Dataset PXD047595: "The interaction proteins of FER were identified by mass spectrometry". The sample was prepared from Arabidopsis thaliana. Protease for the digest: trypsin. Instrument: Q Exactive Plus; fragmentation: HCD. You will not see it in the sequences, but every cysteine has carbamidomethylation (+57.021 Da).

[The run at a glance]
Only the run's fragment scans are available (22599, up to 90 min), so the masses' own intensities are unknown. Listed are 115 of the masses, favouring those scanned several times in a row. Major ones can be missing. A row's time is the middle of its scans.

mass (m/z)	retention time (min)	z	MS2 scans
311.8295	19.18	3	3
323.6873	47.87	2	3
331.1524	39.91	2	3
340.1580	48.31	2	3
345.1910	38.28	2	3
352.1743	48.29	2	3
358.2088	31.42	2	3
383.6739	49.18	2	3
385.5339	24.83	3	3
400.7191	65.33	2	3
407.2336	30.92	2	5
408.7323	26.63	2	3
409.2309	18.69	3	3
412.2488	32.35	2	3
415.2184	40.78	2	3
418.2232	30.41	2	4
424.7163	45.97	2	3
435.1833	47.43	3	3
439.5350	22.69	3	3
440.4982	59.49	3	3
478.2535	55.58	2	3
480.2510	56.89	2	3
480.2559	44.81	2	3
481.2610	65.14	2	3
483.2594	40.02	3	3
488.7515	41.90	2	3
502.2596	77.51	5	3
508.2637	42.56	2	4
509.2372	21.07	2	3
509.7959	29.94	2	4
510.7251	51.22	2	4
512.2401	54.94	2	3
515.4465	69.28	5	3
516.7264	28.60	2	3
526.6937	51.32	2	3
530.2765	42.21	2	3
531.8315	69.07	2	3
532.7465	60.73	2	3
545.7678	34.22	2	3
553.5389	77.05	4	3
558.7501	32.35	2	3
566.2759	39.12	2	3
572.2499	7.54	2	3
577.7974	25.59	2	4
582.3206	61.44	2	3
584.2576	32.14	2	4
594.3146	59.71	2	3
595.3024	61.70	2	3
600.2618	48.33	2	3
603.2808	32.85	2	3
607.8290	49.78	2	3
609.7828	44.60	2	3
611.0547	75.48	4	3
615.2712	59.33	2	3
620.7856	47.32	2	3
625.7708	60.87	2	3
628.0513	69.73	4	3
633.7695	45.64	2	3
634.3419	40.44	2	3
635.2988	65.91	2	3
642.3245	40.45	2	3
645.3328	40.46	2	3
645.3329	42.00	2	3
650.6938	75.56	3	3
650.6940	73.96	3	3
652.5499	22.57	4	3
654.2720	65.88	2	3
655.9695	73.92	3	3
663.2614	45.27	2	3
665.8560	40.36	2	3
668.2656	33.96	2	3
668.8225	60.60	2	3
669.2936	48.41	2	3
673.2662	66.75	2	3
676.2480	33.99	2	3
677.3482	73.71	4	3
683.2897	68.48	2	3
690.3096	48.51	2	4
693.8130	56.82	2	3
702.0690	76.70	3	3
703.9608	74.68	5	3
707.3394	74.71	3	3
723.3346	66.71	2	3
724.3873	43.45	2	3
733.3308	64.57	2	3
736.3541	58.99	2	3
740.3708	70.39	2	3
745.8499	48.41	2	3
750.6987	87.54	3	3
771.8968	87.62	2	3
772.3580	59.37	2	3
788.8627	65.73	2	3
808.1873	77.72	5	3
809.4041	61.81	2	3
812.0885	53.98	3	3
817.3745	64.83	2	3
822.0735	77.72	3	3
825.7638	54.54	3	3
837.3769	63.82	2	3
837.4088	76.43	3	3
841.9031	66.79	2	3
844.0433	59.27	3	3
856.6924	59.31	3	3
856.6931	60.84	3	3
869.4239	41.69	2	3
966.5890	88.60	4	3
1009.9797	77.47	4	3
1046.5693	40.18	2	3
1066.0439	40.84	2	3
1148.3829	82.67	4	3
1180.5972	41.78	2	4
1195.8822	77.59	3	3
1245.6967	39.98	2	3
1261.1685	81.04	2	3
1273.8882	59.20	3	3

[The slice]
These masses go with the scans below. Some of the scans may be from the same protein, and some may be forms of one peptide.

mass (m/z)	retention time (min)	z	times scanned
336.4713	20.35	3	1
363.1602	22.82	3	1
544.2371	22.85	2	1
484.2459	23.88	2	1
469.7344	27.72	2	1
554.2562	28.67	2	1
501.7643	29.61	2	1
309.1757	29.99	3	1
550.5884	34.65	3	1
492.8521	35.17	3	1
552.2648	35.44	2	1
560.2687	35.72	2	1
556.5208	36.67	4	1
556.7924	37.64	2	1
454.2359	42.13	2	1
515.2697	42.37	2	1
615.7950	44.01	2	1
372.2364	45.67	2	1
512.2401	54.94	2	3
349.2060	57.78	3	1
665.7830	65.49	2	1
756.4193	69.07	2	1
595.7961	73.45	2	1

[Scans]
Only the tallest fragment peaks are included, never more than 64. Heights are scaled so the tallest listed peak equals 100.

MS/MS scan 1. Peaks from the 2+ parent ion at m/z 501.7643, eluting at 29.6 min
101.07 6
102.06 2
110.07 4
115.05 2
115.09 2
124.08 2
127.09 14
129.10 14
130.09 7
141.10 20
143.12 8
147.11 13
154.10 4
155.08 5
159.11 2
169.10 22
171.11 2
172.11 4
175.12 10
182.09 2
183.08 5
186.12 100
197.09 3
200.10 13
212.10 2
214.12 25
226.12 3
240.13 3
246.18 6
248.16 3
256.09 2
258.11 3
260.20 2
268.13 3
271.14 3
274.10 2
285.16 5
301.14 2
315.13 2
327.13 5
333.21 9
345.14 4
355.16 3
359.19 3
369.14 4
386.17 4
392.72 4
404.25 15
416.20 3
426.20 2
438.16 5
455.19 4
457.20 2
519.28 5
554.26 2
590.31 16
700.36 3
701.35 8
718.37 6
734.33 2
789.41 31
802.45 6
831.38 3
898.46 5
Putative peptide: NVAQADASVK
Confidence: 99%
Protein: D-3-phosphoglycerate dehydrogenase 1, chloroplastic (PGDH1, O49485)
Fragment matches: 147.11 is y1+, 246.18 is y2+, 333.21 is y3+, 404.25 is y4+, 519.28 is y5+, 590.31 is y6+, 718.37 is y7+, 789.41 is y8+, 214.12 is b2+, 285.16 is b3+, 129.10 is y1-H2O+, 130.09 is y1-NH3+, 700.36 is y7-H2O+, 701.35 is y7-NH3+, 197.09 is b2-NH3+, 268.13 is b3-NH3+, 186.12 is a2+, 143.12 is int. VA-CO, 171.11 is int. VA, 172.11 is int. AQ-CO, 200.10 is int. AQ, 256.09 is int. DAS-H2O, 258.11 is int. ADA, 271.14 is int. AQA, 274.10 is int. DAS, 315.13 is int. QAD, 345.14 is int. ADAS, 386.17 is int. AQAD, 101.07 is immonium Q

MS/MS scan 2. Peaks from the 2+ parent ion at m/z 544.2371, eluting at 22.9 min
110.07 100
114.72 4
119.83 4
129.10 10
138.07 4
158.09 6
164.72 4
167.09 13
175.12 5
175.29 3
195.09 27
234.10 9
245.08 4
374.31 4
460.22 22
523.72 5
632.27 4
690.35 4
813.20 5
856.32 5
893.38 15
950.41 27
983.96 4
Putative peptide: HGGGFGDNGGGR
Confidence: 99%
Protein: hypothetical protein (AXX17_At2g04520, A0A178VLH2)
Fragment matches: 175.12 is y1+, 460.22 is y5+, 632.27 is y7+, 893.38 is y10+, 950.41 is y11+, 195.09 is b2+, 856.32 is b10+, 158.09 is y1-NH3+, 234.10 is b3-H2O+, 167.09 is a2+, 110.07 is immonium H

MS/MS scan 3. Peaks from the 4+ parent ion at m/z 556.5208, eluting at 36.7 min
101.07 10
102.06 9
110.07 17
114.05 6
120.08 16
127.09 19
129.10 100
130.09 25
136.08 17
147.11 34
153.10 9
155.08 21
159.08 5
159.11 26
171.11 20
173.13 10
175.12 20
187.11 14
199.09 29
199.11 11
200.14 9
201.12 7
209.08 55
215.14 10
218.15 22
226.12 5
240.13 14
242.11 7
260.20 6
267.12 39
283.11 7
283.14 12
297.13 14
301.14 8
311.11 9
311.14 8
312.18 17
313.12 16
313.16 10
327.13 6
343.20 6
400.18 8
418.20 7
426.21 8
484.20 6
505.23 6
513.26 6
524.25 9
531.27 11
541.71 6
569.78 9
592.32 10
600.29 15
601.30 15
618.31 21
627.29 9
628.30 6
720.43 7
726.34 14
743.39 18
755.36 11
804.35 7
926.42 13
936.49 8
Putative peptide: KSDSLSPGPTDSDTDKSSTVAK
Confidence: 99%
Protein: Protein TIC 62, chloroplastic (TIC62, Q8H0U5)
Fragment matches: 147.11 is y1+, 218.15 is y2+, 159.11 is y3++, 592.32 is y6+, 720.43 is y7+, 936.49 is y9+, 569.78 is y11++, 627.29 is y12++, 726.34 is y14++, 418.20 is b4+, 531.27 is b5+, 618.31 is b6+, 129.10 is y1-H2O+, 130.09 is y1-NH3+, 200.14 is y2-H2O+, 201.12 is y2-NH3+, 199.11 is b2-NH3+, 400.18 is b4-H2O+, 513.26 is b5-H2O+, 600.29 is b6-H2O+, 301.14 is b6-NH3++, 755.36 is b8-NH3+, 426.21 is b9-H2O++, 242.11 is int. SPG

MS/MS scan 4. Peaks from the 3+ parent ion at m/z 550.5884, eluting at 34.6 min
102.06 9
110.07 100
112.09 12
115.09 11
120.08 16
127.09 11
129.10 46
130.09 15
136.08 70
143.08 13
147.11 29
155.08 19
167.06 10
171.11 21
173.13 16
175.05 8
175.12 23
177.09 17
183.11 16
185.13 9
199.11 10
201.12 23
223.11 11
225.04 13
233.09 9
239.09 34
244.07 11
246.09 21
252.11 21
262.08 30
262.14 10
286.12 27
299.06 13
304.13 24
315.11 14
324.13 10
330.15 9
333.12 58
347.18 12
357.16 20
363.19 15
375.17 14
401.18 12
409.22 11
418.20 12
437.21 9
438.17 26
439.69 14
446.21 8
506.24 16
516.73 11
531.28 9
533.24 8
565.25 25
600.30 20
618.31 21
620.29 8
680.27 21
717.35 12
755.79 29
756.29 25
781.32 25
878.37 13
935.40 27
Against scan 3, the neutral mass is about 573.31 Da lighter. Shared peaks include scan 3's b5+, b6+ and y1+. Shifted by that mass, divided by the ion's charge: that scan's y14++ to 439.69 (y8++ here).
Putative peptide: KSDSLSPGPTDSDTDK
Confidence: 99%
Protein: Protein TIC 62, chloroplastic (TIC62, Q8H0U5)
Fragment matches: 147.11 is y1+, 262.14 is y2+, 363.19 is y3+, 565.25 is y5+, 680.27 is y6+, 781.32 is y7+, 878.37 is y8+, 439.69 is y8++, 935.40 is y9+, 516.73 is y10++, 531.28 is b5+, 618.31 is b6+, 129.10 is y1-H2O+, 130.09 is y1-NH3+, 199.11 is b2-NH3+, 600.30 is b6-H2O+

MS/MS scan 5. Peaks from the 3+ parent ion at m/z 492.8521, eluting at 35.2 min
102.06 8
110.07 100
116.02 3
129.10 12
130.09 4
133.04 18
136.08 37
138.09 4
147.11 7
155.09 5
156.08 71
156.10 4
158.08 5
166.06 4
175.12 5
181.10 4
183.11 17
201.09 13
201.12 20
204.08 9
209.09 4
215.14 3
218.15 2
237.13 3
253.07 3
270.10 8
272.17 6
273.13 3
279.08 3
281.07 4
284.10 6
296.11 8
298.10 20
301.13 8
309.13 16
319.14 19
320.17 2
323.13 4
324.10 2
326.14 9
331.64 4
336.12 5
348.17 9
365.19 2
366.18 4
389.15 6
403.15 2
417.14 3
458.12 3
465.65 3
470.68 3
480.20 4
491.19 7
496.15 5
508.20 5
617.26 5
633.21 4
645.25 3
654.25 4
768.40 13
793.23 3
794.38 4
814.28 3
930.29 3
Putative peptide: EVHCHCYGDYH
Confidence: 99%
Protein: Defensin-like protein 204 (At3g05727, Q56XB0)
Fragment matches: 156.08 is y1+, 319.14 is y2+, 491.19 is y4+, 654.25 is y5+, 814.28 is y6+, 366.18 is b3+, 301.13 is y2-H2O+, 348.17 is b3-H2O+, 508.20 is b4-H2O+, 645.25 is b5-H2O+, 323.13 is b5-H2O++, 403.15 is b6-H2O++, 102.06 is a1+, 201.12 is a2+, 237.13 is int. VH, 270.10 is int. HC-CO, 296.11 is int. CY-CO, 298.10 is int. HC, 324.10 is int. CY, 336.12 is int. YGD, 458.12 is int. CHC, 496.15 is int. CYGD, 110.07 is immonium H, 133.04 is immonium C(cam), 136.08 is immonium Y

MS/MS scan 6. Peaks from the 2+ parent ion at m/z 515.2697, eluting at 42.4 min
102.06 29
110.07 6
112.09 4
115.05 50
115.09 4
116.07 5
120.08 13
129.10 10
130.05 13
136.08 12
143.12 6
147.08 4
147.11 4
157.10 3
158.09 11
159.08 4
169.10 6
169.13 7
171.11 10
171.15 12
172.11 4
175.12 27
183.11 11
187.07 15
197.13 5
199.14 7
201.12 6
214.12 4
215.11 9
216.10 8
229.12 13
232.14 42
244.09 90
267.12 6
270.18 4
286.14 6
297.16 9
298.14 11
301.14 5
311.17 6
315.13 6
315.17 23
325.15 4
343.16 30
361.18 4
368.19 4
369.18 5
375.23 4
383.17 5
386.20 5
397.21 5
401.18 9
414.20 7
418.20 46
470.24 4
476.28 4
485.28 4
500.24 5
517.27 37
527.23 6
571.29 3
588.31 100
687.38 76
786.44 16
Putative peptide: GGEVVAVGEGR
Confidence: 99%
Protein: 20 kDa chaperonin, chloroplastic (CPN20, O65282)
Fragment matches: 175.12 is y1+, 232.14 is y2+, 361.18 is y3+, 418.20 is y4+, 517.27 is y5+, 588.31 is y6+, 687.38 is y7+, 786.44 is y8+, 115.05 is b2+, 244.09 is b3+, 343.16 is b4+, 158.09 is y1-NH3+, 215.11 is y2-NH3+, 401.18 is y4-NH3+, 500.24 is y5-NH3+, 571.29 is y6-NH3+, 325.15 is b4-H2O+, 216.10 is a3+, 315.17 is a4+, 129.10 is int. VG-CO, 143.12 is int. VA-CO, 157.10 is int. VG, 159.08 is int. GE-CO, 171.11 is int. VA, 171.15 is int. VV-CO, 187.07 is int. GE, 199.14 is int. VV, 201.12 is int. EV-CO, 229.12 is int. EV, 270.18 is int. VVA, 286.14 is int. GEV, 102.06 is immonium E, 112.09 is immonium R-NH3

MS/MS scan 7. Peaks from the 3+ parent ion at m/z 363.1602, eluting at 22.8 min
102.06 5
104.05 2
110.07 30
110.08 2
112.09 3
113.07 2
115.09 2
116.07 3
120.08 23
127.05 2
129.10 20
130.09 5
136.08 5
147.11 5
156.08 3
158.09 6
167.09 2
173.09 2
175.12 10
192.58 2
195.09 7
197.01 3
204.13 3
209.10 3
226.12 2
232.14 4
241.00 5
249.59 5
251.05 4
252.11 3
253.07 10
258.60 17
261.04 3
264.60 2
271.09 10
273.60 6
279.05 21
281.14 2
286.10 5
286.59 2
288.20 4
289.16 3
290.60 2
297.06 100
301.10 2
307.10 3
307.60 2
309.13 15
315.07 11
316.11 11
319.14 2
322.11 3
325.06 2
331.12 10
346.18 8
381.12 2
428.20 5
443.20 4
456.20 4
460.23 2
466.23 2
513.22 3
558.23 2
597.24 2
Same neutral mass as scan 2, at another charge and at about the same time. Shared peaks include that scan's b2+, y1+ and y5+.
Putative peptide: HGGGFGDNGGGR
Confidence: 99%
Protein: hypothetical protein (AXX17_At2g04520, A0A178VLH2)
Fragment matches: 175.12 is y1+, 232.14 is y2+, 289.16 is y3+, 346.18 is y4+, 460.23 is y5+, 195.09 is b2+, 252.11 is b3+, 309.13 is b4+, 456.20 is b5+, 513.22 is b6+, 158.09 is y1-NH3+, 443.20 is y5-NH3+, 558.23 is y6-NH3+, 167.09 is a2+, 281.14 is a4+, 428.20 is a5+, 319.14 is int. GGGF, 110.07 is immonium H, 112.09 is immonium R-NH3, 120.08 is immonium F

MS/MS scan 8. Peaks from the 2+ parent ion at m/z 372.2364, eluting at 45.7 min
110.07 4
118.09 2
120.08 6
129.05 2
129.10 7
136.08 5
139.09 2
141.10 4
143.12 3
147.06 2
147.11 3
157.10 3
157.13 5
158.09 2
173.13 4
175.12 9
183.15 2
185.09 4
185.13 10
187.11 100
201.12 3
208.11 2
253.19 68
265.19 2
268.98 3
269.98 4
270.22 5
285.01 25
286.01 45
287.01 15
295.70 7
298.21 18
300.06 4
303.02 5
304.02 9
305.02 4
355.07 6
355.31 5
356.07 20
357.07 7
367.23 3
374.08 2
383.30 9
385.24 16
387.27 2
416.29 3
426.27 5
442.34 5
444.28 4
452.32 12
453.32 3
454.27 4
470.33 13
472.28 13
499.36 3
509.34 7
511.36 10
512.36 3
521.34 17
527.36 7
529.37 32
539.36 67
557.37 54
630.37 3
Putative peptide: unassigned

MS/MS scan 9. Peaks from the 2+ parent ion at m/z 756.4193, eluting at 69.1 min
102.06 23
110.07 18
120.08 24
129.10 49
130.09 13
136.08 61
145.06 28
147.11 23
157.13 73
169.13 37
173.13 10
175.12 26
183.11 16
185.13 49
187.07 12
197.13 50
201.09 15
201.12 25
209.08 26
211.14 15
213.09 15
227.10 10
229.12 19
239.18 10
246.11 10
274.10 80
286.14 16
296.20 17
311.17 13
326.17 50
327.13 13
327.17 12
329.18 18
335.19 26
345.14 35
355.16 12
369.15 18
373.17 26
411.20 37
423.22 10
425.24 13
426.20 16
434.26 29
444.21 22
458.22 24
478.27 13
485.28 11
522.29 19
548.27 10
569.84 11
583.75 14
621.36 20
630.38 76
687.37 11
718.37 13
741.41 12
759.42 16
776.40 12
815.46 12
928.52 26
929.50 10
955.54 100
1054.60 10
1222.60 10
Putative peptide: AISGEVPVEPVVSTK
Confidence: 99%
Protein: Pre-mRNA-processing factor 19 homolog 2 (PRP19B, O22785)
Fragment matches: 147.11 is y1+, 335.19 is y3+, 434.26 is y4+, 630.38 is y6+, 759.42 is y7+, 955.54 is y9+, 478.27 is y9++, 1054.60 is y10+, 185.13 is b2+, 329.18 is b4+, 458.22 is b5+, 129.10 is y1-H2O+, 130.09 is y1-NH3+, 741.41 is y7-H2O+, 311.17 is b4-H2O+, 157.13 is a2+, 274.10 is int. SGE, 286.14 is int. GEV, 296.20 is int. VPV, 326.17 is int. EVP, 373.17 is int. SGEV, 423.22 is int. PVEP, 425.24 is int. EVPV, 522.29 is int. PVEPV, 621.36 is int. PVEPVV, 102.06 is immonium E

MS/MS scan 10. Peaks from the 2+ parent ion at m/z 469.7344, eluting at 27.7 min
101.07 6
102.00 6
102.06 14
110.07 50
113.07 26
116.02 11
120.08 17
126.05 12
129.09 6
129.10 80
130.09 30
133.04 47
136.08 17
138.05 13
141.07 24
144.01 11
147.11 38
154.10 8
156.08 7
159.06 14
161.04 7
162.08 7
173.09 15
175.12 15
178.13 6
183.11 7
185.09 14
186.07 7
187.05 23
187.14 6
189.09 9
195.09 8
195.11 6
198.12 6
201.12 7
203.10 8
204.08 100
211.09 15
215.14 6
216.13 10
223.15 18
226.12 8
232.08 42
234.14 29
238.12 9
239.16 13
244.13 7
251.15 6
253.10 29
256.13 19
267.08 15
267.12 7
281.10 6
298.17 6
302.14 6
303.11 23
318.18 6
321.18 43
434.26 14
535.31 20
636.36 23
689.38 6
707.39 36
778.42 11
Putative peptide: CAATTLSSK
Confidence: 99%
Protein: T-complex protein 1 subunit eta (CCT7, Q9SF16)
Fragment matches: 147.11 is y1+, 234.14 is y2+, 321.18 is y3+, 434.26 is y4+, 535.31 is y5+, 636.36 is y6+, 707.39 is y7+, 778.42 is y8+, 232.08 is b2+, 303.11 is b3+, 129.10 is y1-H2O+, 130.09 is y1-NH3+, 216.13 is y2-H2O+, 689.38 is y7-H2O+, 133.04 is a1+, 204.08 is a2+, 173.09 is int. AT, 183.11 is int. LS-H2O, 185.09 is int. TT-H2O, 187.14 is int. TL-CO, 201.12 is int. LS, 203.10 is int. TT, 215.14 is int. TL, 226.12 is int. AAT-H2O, 244.13 is int. AAT

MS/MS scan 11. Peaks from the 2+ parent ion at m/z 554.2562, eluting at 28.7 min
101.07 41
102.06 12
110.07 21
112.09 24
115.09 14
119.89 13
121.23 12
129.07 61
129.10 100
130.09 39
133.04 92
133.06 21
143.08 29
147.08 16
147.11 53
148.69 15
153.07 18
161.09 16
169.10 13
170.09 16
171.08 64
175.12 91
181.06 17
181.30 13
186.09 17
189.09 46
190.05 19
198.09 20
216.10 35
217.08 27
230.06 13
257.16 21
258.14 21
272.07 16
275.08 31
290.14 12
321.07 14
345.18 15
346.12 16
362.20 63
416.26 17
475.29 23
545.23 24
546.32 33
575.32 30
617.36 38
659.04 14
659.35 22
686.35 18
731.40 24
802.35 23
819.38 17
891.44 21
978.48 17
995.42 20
Putative peptide: TDCNAALSQK
Confidence: 99%
Protein: Pre-mRNA-processing factor 19 homolog 2 (PRP19B, O22785)
Fragment matches: 147.11 is y1+, 362.20 is y3+, 475.29 is y4+, 546.32 is y5+, 617.36 is y6+, 731.40 is y7+, 891.44 is y8+, 217.08 is b2+, 129.10 is y1-H2O+, 130.09 is y1-NH3+, 257.16 is y2-H2O+, 258.14 is y2-NH3+, 345.18 is y3-NH3+, 189.09 is a2+, 346.12 is int. CNA, 101.07 is immonium Q, 133.04 is immonium C(cam)

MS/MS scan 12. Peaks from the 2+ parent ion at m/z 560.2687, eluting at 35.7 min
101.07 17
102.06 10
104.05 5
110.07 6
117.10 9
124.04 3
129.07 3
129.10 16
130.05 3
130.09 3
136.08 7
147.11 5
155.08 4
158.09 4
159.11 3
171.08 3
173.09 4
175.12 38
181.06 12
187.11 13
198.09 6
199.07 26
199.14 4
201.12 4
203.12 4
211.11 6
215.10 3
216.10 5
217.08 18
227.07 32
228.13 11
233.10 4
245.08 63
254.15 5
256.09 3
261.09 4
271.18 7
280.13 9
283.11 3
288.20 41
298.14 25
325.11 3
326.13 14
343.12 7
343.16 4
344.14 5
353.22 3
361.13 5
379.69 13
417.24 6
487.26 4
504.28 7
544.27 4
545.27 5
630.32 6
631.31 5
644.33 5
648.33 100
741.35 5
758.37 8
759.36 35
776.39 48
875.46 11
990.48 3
Putative peptide: EDVQSGSEIR
Confidence: 99%
Protein: Ketol-acid reductoisomerase, chloroplastic (At3g58610, Q05758)
Fragment matches: 175.12 is y1+, 288.20 is y2+, 417.24 is y3+, 504.28 is y4+, 648.33 is y6+, 776.39 is y7+, 875.46 is y8+, 990.48 is y9+, 245.08 is b2+, 344.14 is b3+, 158.09 is y1-NH3+, 271.18 is y2-NH3+, 544.27 is y5-NH3+, 630.32 is y6-H2O+, 631.31 is y6-NH3+, 758.37 is y7-H2O+, 759.36 is y7-NH3+, 379.69 is y7-H2O++, 227.07 is b2-H2O+, 326.13 is b3-H2O+, 102.06 is a1+, 217.08 is a2+, 187.11 is int. DV-CO, 198.09 is int. QS-H2O, 215.10 is int. DV, 216.10 is int. QS, 228.13 is int. VQ, 343.16 is int. DVQ, 361.13 is int. SGSE, 101.07 is immonium Q

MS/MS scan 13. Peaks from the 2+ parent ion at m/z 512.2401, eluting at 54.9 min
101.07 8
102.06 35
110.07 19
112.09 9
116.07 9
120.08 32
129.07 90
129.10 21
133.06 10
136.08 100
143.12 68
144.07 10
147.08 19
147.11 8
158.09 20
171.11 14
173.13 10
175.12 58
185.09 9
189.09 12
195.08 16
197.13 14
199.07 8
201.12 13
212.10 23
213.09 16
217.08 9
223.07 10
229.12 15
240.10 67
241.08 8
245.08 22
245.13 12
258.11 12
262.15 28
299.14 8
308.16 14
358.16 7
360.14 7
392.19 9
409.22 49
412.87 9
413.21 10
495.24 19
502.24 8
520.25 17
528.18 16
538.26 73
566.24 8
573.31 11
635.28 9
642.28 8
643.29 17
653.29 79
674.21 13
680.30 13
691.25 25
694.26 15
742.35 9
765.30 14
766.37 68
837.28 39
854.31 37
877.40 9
Putative peptide: EQLDEFSR
Confidence: 99%
Protein: Cytochrome b559 subunit alpha (psbE, P56779)
Fragment matches: 175.12 is y1+, 262.15 is y2+, 409.22 is y3+, 538.26 is y4+, 653.29 is y5+, 766.37 is y6+, 258.11 is b2+, 158.09 is y1-NH3+, 245.13 is y2-NH3+, 392.19 is y3-NH3+, 520.25 is y4-H2O+, 635.28 is y5-H2O+, 877.40 is y7-NH3+, 240.10 is b2-H2O+, 241.08 is b2-NH3+, 102.06 is a1+, 201.12 is int. LD-CO, 217.08 is int. DE-CO, 229.12 is int. LD, 245.08 is int. DE, 358.16 is int. LDE, 101.07 is immonium Q, 112.09 is immonium R-NH3, 120.08 is immonium F

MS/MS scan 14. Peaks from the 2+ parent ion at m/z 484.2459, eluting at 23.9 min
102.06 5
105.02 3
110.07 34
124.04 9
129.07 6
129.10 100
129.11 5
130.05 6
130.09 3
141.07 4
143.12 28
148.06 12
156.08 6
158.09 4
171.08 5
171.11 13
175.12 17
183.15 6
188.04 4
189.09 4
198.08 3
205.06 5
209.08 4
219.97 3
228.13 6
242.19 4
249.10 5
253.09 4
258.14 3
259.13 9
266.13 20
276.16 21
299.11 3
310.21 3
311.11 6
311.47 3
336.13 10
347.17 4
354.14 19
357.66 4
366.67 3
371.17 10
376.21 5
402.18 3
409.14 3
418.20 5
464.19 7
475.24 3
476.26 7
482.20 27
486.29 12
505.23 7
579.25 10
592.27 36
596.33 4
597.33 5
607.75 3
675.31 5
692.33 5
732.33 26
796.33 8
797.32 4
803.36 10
Putative peptide: TDHQPIKE
Confidence: 99%
Protein: Small ribosomal subunit protein uS2z (RPSaA, Q08682) (or a close relative)
Fragment matches: 148.06 is y1+, 276.16 is y2+, 486.29 is y4+, 376.21 is y6++, 354.14 is b3+, 482.20 is b4+, 579.25 is b5+, 692.33 is b6+, 130.05 is y1-H2O+, 258.14 is y2-H2O+, 259.13 is y2-NH3+, 596.33 is y5-H2O+, 597.33 is y5-NH3+, 336.13 is b3-H2O+, 464.19 is b4-H2O+, 675.31 is b6-NH3+, 189.09 is a2+, 475.24 is precursor-H2O++, 476.26 is int. HQPI, 102.06 is immonium E, 110.07 is immonium H

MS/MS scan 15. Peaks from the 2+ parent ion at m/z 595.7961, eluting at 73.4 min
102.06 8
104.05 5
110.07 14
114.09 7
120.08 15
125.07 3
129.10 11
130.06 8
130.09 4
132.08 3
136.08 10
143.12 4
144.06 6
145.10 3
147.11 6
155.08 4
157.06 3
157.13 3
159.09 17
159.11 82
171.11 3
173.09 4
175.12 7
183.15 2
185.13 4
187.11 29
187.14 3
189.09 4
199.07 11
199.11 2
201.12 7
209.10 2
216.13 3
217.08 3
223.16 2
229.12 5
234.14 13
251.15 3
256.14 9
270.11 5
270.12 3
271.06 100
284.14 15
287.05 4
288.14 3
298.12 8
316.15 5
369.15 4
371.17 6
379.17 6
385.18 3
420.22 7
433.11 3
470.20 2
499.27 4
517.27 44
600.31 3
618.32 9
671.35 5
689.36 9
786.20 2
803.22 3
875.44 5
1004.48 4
Putative peptide: SVEWATPWSK
Confidence: 99%
Protein: Chlorophyll a-b binding protein, chloroplastic (AN1_LOCUS1714, A0A654EA44)
Fragment matches: 147.11 is y1+, 234.14 is y2+, 420.22 is y3+, 517.27 is y4+, 618.32 is y5+, 689.36 is y6+, 875.44 is y7+, 1004.48 is y8+, 187.11 is b2+, 316.15 is b3+, 129.10 is y1-H2O+, 130.09 is y1-NH3+, 216.13 is y2-H2O+, 499.27 is y4-H2O+, 600.31 is y5-H2O+, 671.35 is y6-H2O+, 159.11 is a2+, 145.10 is int. AT-CO, 155.08 is int. AT-H2O, 171.11 is int. TP-CO, 173.09 is int. AT, 199.11 is int. TP, 201.12 is int. VE-CO, 229.12 is int. VE, 256.14 is int. PW-CO, 284.14 is int. PW, 371.17 is int. PWS, 385.18 is int. TPW, 102.06 is immonium E, 159.09 is immonium W

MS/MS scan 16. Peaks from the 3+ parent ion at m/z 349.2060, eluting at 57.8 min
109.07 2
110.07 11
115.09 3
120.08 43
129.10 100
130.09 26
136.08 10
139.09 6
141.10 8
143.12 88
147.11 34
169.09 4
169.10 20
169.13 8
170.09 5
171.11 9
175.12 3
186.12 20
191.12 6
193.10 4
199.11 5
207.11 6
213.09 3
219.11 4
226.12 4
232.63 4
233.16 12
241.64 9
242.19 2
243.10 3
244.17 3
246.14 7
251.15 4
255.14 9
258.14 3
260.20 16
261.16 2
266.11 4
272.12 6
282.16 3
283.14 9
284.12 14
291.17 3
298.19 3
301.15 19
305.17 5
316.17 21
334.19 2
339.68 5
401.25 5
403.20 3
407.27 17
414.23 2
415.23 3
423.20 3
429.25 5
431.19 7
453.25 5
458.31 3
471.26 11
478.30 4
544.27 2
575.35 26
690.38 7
Putative peptide: GLGKDPAFLK
Confidence: 99%
Protein: Chlorophyll a-b binding protein, chloroplastic (AN1_LOCUS1714, A0A654EA44)
Fragment matches: 147.11 is y1+, 260.20 is y2+, 407.27 is y3+, 478.30 is y4+, 575.35 is y5+, 690.38 is y6+, 171.11 is b2+, 471.26 is b5+, 129.10 is y1-H2O+, 130.09 is y1-NH3+, 242.19 is y2-H2O+, 429.25 is y8-H2O++, 453.25 is b5-H2O+, 143.12 is a2+, 141.10 is int. PA-CO, 169.10 is int. PA, 186.12 is int. GK, 191.12 is int. AF-CO, 213.09 is int. DP, 219.11 is int. AF, 233.16 is int. FL-CO, 261.16 is int. FL, 284.12 is int. DPA, 301.15 is int. GKD, 316.17 is int. PAF, 414.23 is int. LGKD, 431.19 is int. DPAF, 120.08 is immonium F

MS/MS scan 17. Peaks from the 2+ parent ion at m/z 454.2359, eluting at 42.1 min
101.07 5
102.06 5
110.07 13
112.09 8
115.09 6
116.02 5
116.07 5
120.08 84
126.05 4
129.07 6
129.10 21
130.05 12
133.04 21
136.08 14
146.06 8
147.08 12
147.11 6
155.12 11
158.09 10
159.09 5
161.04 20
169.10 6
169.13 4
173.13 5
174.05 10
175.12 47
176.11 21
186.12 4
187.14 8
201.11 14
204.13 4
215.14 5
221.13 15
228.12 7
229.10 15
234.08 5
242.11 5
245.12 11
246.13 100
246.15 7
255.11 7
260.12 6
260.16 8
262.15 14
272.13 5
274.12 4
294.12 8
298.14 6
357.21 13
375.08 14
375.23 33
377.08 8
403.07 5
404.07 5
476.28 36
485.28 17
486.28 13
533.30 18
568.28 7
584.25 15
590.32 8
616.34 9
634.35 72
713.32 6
Putative peptide: CITGTISR
Confidence: 99%
Protein: Ketol-acid reductoisomerase, chloroplastic (At3g58610, Q05758)
Fragment matches: 175.12 is y1+, 262.15 is y2+, 375.23 is y3+, 476.28 is y4+, 533.30 is y5+, 634.35 is y6+, 274.12 is b2+, 158.09 is y1-NH3+, 245.12 is y2-NH3+, 616.34 is y6-H2O+, 133.04 is a1+, 246.13 is a2+, 187.14 is int. IT-CO, 215.14 is int. IT, 242.11 is int. TGT-H2O, 260.12 is int. TGT, 112.09 is immonium R-NH3

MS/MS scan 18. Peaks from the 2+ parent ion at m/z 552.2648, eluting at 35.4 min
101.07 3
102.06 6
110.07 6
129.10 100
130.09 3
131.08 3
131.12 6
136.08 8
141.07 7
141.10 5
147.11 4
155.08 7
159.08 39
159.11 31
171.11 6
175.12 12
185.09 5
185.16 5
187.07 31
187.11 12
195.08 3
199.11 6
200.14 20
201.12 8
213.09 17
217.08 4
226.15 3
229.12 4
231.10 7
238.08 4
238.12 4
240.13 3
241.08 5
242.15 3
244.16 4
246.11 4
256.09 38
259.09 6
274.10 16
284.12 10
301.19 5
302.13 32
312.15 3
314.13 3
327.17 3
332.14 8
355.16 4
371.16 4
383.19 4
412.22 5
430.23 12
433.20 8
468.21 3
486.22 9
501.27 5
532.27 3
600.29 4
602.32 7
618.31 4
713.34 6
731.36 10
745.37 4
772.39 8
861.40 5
Putative peptide: KSDSLSPGPTD
Confidence: 55%
Protein: Protein TIC 62, chloroplastic (TIC62, Q8H0U5), if the peptide is right
Fragment matches: 332.14 is y3+, 486.22 is y5+, 618.31 is b6+, 772.39 is b8+, 217.08 is y2-H2O+, 371.16 is y4-H2O+, 468.21 is y5-H2O+, 199.11 is b2-NH3+, 314.13 is b3-NH3+, 600.29 is b6-H2O+

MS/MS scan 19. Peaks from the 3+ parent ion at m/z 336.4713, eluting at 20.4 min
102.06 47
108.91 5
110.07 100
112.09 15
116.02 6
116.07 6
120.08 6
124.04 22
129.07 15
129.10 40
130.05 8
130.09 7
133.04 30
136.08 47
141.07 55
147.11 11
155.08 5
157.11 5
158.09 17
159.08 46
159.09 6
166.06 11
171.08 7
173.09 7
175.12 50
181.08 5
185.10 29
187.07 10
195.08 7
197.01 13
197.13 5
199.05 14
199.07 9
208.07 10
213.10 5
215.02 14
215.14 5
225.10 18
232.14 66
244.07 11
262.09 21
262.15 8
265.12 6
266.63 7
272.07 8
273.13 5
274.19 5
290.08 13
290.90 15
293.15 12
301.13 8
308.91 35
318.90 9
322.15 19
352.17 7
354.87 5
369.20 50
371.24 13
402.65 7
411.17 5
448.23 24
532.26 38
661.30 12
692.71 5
Putative peptide: GECEYHGR
Confidence: 99%
Protein: Defensin-like protein 204 (At3g05727, Q56XB0)
Fragment matches: 175.12 is y1+, 232.14 is y2+, 369.20 is y3+, 185.10 is y3++, 532.26 is y4+, 266.63 is y4++, 661.30 is y5+, 411.17 is y6++, 187.07 is b2+, 157.11 is y1-H2O+, 158.09 is y1-NH3+, 352.17 is y3-NH3+, 322.15 is y5-H2O++, 402.65 is y6-NH3++, 159.08 is a2+, 262.09 is int. EC-CO, 272.07 is int. EC-H2O, 273.13 is int. YH-CO, 290.08 is int. EC, 301.13 is int. YH, 102.06 is immonium E, 110.07 is immonium H, 112.09 is immonium R-NH3, 133.04 is immonium C(cam), 136.08 is immonium Y

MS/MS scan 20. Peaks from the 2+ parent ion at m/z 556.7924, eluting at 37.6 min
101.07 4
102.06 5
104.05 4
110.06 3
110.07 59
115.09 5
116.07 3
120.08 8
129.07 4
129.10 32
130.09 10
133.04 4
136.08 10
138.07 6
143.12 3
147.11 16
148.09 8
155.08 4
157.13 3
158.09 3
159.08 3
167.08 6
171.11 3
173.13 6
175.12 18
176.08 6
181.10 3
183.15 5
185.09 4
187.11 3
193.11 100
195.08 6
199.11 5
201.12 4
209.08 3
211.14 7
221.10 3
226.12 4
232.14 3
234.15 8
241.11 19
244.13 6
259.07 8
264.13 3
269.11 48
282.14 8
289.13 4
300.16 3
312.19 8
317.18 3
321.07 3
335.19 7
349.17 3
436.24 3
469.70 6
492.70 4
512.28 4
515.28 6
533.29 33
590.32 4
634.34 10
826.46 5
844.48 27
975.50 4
Putative peptide: HMPLTPTTSK
Confidence: 99%
Protein: D-3-phosphoglycerate dehydrogenase 1, chloroplastic (PGDH1, O49485)
Fragment matches: 147.11 is y1+, 234.15 is y2+, 335.19 is y3+, 436.24 is y4+, 533.29 is y5+, 634.34 is y6+, 844.48 is y8+, 269.11 is b2+, 129.10 is y1-H2O+, 130.09 is y1-NH3+, 317.18 is y3-H2O+, 515.28 is y5-H2O+, 826.46 is y8-H2O+, 241.11 is a2+, 171.11 is int. TP-CO, 181.10 is int. TP-H2O, 183.15 is int. PL-CO, 199.11 is int. TP, 211.14 is int. PL, 282.14 is int. TPT-H2O, 300.16 is int. TPT, 312.19 is int. PLT, 104.05 is immonium M, 110.07 is immonium H

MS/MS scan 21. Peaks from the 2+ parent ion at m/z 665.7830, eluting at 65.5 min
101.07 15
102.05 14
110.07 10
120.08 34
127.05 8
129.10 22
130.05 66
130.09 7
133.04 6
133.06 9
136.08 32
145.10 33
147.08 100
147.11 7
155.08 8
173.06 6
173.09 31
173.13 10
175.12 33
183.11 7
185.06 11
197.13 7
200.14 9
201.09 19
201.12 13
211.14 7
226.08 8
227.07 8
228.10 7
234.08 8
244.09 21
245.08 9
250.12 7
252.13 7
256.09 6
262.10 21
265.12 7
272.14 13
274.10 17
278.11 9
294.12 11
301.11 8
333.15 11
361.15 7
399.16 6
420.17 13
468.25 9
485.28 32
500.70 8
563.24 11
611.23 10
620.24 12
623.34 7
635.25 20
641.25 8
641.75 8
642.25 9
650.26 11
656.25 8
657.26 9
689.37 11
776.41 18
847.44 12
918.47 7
Putative peptide: TAENFANYTGDQ
Confidence: 75%
Protein: Chlorophyll a-b binding protein, chloroplastic (AN1_LOCUS1714, A0A654EA44), if the peptide is right
Fragment matches: 147.08 is y1+, 262.10 is y2+, 420.17 is y4+, 173.09 is b2+, 563.24 is b5+, 130.05 is y1-NH3+, 244.09 is y2-H2O+, 245.08 is y2-NH3+, 301.11 is y3-H2O+, 155.08 is b2-H2O+, 145.10 is a2+, 173.06 is int. GD, 201.09 is int. AE, 250.12 is int. NY-CO, 256.09 is int. TGD-H2O, 265.12 is int. YT, 274.10 is int. TGD, 278.11 is int. NY, 333.15 is int. NFA, 101.07 is immonium Q, 102.05 is immonium E, 120.08 is immonium F, 136.08 is immonium Y

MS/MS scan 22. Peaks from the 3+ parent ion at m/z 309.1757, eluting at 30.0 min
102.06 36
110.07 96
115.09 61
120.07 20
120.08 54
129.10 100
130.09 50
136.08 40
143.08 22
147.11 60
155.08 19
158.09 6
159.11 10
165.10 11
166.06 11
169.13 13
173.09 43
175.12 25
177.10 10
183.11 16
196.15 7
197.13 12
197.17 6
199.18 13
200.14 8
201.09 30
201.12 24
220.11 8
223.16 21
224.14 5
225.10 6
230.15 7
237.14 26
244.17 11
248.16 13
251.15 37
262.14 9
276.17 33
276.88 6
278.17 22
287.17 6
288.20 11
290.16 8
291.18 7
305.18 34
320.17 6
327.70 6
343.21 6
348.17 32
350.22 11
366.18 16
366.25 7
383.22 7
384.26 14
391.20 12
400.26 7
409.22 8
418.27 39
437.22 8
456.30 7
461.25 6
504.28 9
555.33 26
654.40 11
Putative peptide: AAEVHLGTK
Confidence: 99%
Protein: Small ribosomal subunit protein uS2z (RPSaA, Q08682)
Fragment matches: 147.11 is y1+, 248.16 is y2+, 305.18 is y3+, 418.27 is y4+, 555.33 is y5+, 278.17 is y5++, 654.40 is y6+, 327.70 is y6++, 143.08 is b2+, 129.10 is y1-H2O+, 130.09 is y1-NH3+, 230.15 is y2-H2O+, 287.17 is y3-H2O+, 400.26 is y4-H2O+, 201.12 is y4-NH3++, 383.22 is y7-H2O++, 115.09 is a2+, 348.17 is int. EVH-H2O, 350.22 is int. VHL, 366.18 is int. EVH, 409.22 is int. HLGT, 437.22 is int. AEVH, 102.06 is immonium E, 110.07 is immonium H

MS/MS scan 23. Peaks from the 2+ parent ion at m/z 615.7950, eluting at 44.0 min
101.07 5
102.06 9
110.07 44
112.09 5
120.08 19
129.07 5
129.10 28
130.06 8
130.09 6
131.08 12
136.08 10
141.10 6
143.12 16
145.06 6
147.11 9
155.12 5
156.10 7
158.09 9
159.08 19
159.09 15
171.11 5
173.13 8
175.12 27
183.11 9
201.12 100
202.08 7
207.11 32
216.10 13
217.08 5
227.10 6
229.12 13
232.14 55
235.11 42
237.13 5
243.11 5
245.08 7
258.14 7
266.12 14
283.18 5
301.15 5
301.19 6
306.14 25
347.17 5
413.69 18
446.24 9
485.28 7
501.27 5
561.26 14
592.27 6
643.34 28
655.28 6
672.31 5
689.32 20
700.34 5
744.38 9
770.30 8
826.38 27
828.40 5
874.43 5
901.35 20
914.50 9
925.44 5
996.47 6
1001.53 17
Putative peptide: SFAVHQDVDGR
Confidence: 99%
Protein: Ketol-acid reductoisomerase, chloroplastic (At3g58610, Q05758)
Fragment matches: 175.12 is y1+, 232.14 is y2+, 347.17 is y3+, 446.24 is y4+, 561.26 is y5+, 689.32 is y6+, 826.38 is y7+, 413.69 is y7++, 925.44 is y8+, 235.11 is b2+, 306.14 is b3+, 158.09 is y1-NH3+, 207.11 is a2+, 143.12 is int. AV-CO, 171.11 is int. AV, 237.13 is int. VH, 266.12 is int. HQ, 101.07 is immonium Q, 110.07 is immonium H, 112.09 is immonium R-NH3, 120.08 is immonium F

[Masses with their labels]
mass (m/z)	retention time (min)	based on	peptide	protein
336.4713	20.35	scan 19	GECEYHGR	At3g05727
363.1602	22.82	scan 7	HGGGFGDNGGGR	hypothetical protein (A0A178VLH2)
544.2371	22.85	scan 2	HGGGFGDNGGGR	hypothetical protein (A0A178VLH2)
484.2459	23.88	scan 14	TDHQPIKE	RPSaA (or a close relative)
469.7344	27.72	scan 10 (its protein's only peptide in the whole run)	CAATTLSSK	CCT7 (rests on one peptide)
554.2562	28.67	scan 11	TDCNAALSQK	PRP19B
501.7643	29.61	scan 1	NVAQADASVK	PGDH1
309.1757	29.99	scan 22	AAEVHLGTK	RPSaA
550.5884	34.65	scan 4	KSDSLSPGPTDSDTDK	TIC62
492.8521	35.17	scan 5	EVHCHCYGDYH	At3g05727
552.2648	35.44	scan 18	KSDSLSPGPTD (uncertain)	TIC62, if the peptide is right
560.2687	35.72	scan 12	EDVQSGSEIR	At3g58610
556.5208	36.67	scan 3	KSDSLSPGPTDSDTDKSSTVAK	TIC62
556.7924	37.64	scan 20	HMPLTPTTSK	PGDH1
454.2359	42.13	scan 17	CITGTISR	At3g58610
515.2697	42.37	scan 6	GGEVVAVGEGR	CPN20
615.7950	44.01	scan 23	SFAVHQDVDGR	At3g58610
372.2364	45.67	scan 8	unknown	-
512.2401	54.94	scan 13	EQLDEFSR	psbE
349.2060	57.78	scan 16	GLGKDPAFLK	Chlorophyll a-b binding protein, chloroplastic (A0A654EA44)
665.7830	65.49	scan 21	TAENFANYTGDQ (uncertain)	Chlorophyll a-b binding protein, chloroplastic (A0A654EA44), if the peptide is right
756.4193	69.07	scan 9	AISGEVPVEPVVSTK	PRP19B
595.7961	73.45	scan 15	SVEWATPWSK	Chlorophyll a-b binding protein, chloroplastic (A0A654EA44)

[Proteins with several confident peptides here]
- Scans 1 and 20: 2 peptides of D-3-phosphoglycerate dehydrogenase 1, chloroplastic (PGDH1, O49485). These scans cover residues 175-184 and 261-270 of its 603 residues.
- Scans 3 and 4: 2 peptides of Protein TIC 62, chloroplastic (TIC62, Q8H0U5). These scans cover residues 469-490 of its 641 residues. Scan 18 may belong here too.
- Scans 5 and 19: 2 peptides of Defensin-like protein 204 (At3g05727, Q56XB0). These scans cover residues 62-80 of its 80 residues.
- Scans 9 and 11: 2 peptides of Pre-mRNA-processing factor 19 homolog 2 (PRP19B, O22785). These scans cover residues 4-18 and 181-190 of its 525 residues.
- Scans 12, 17 and 23: 3 peptides of Ketol-acid reductoisomerase, chloroplastic (At3g58610, Q05758). These scans cover residues 270-280, 349-356 and 398-407 of its 591 residues.
- Scans 14 and 22: 2 peptides of Small ribosomal subunit protein uS2z (RPSaA, Q08682). These scans cover residues 24-32 and 133-140 of its 298 residues. 1 of the peptides could also come from a close relative.
- Scans 15 and 16: 2 peptides of Chlorophyll a-b binding protein, chloroplastic (AN1_LOCUS1714, A0A654EA44). These scans cover residues 87-96 and 171-180 of its 258 residues. Scan 21 may belong here too.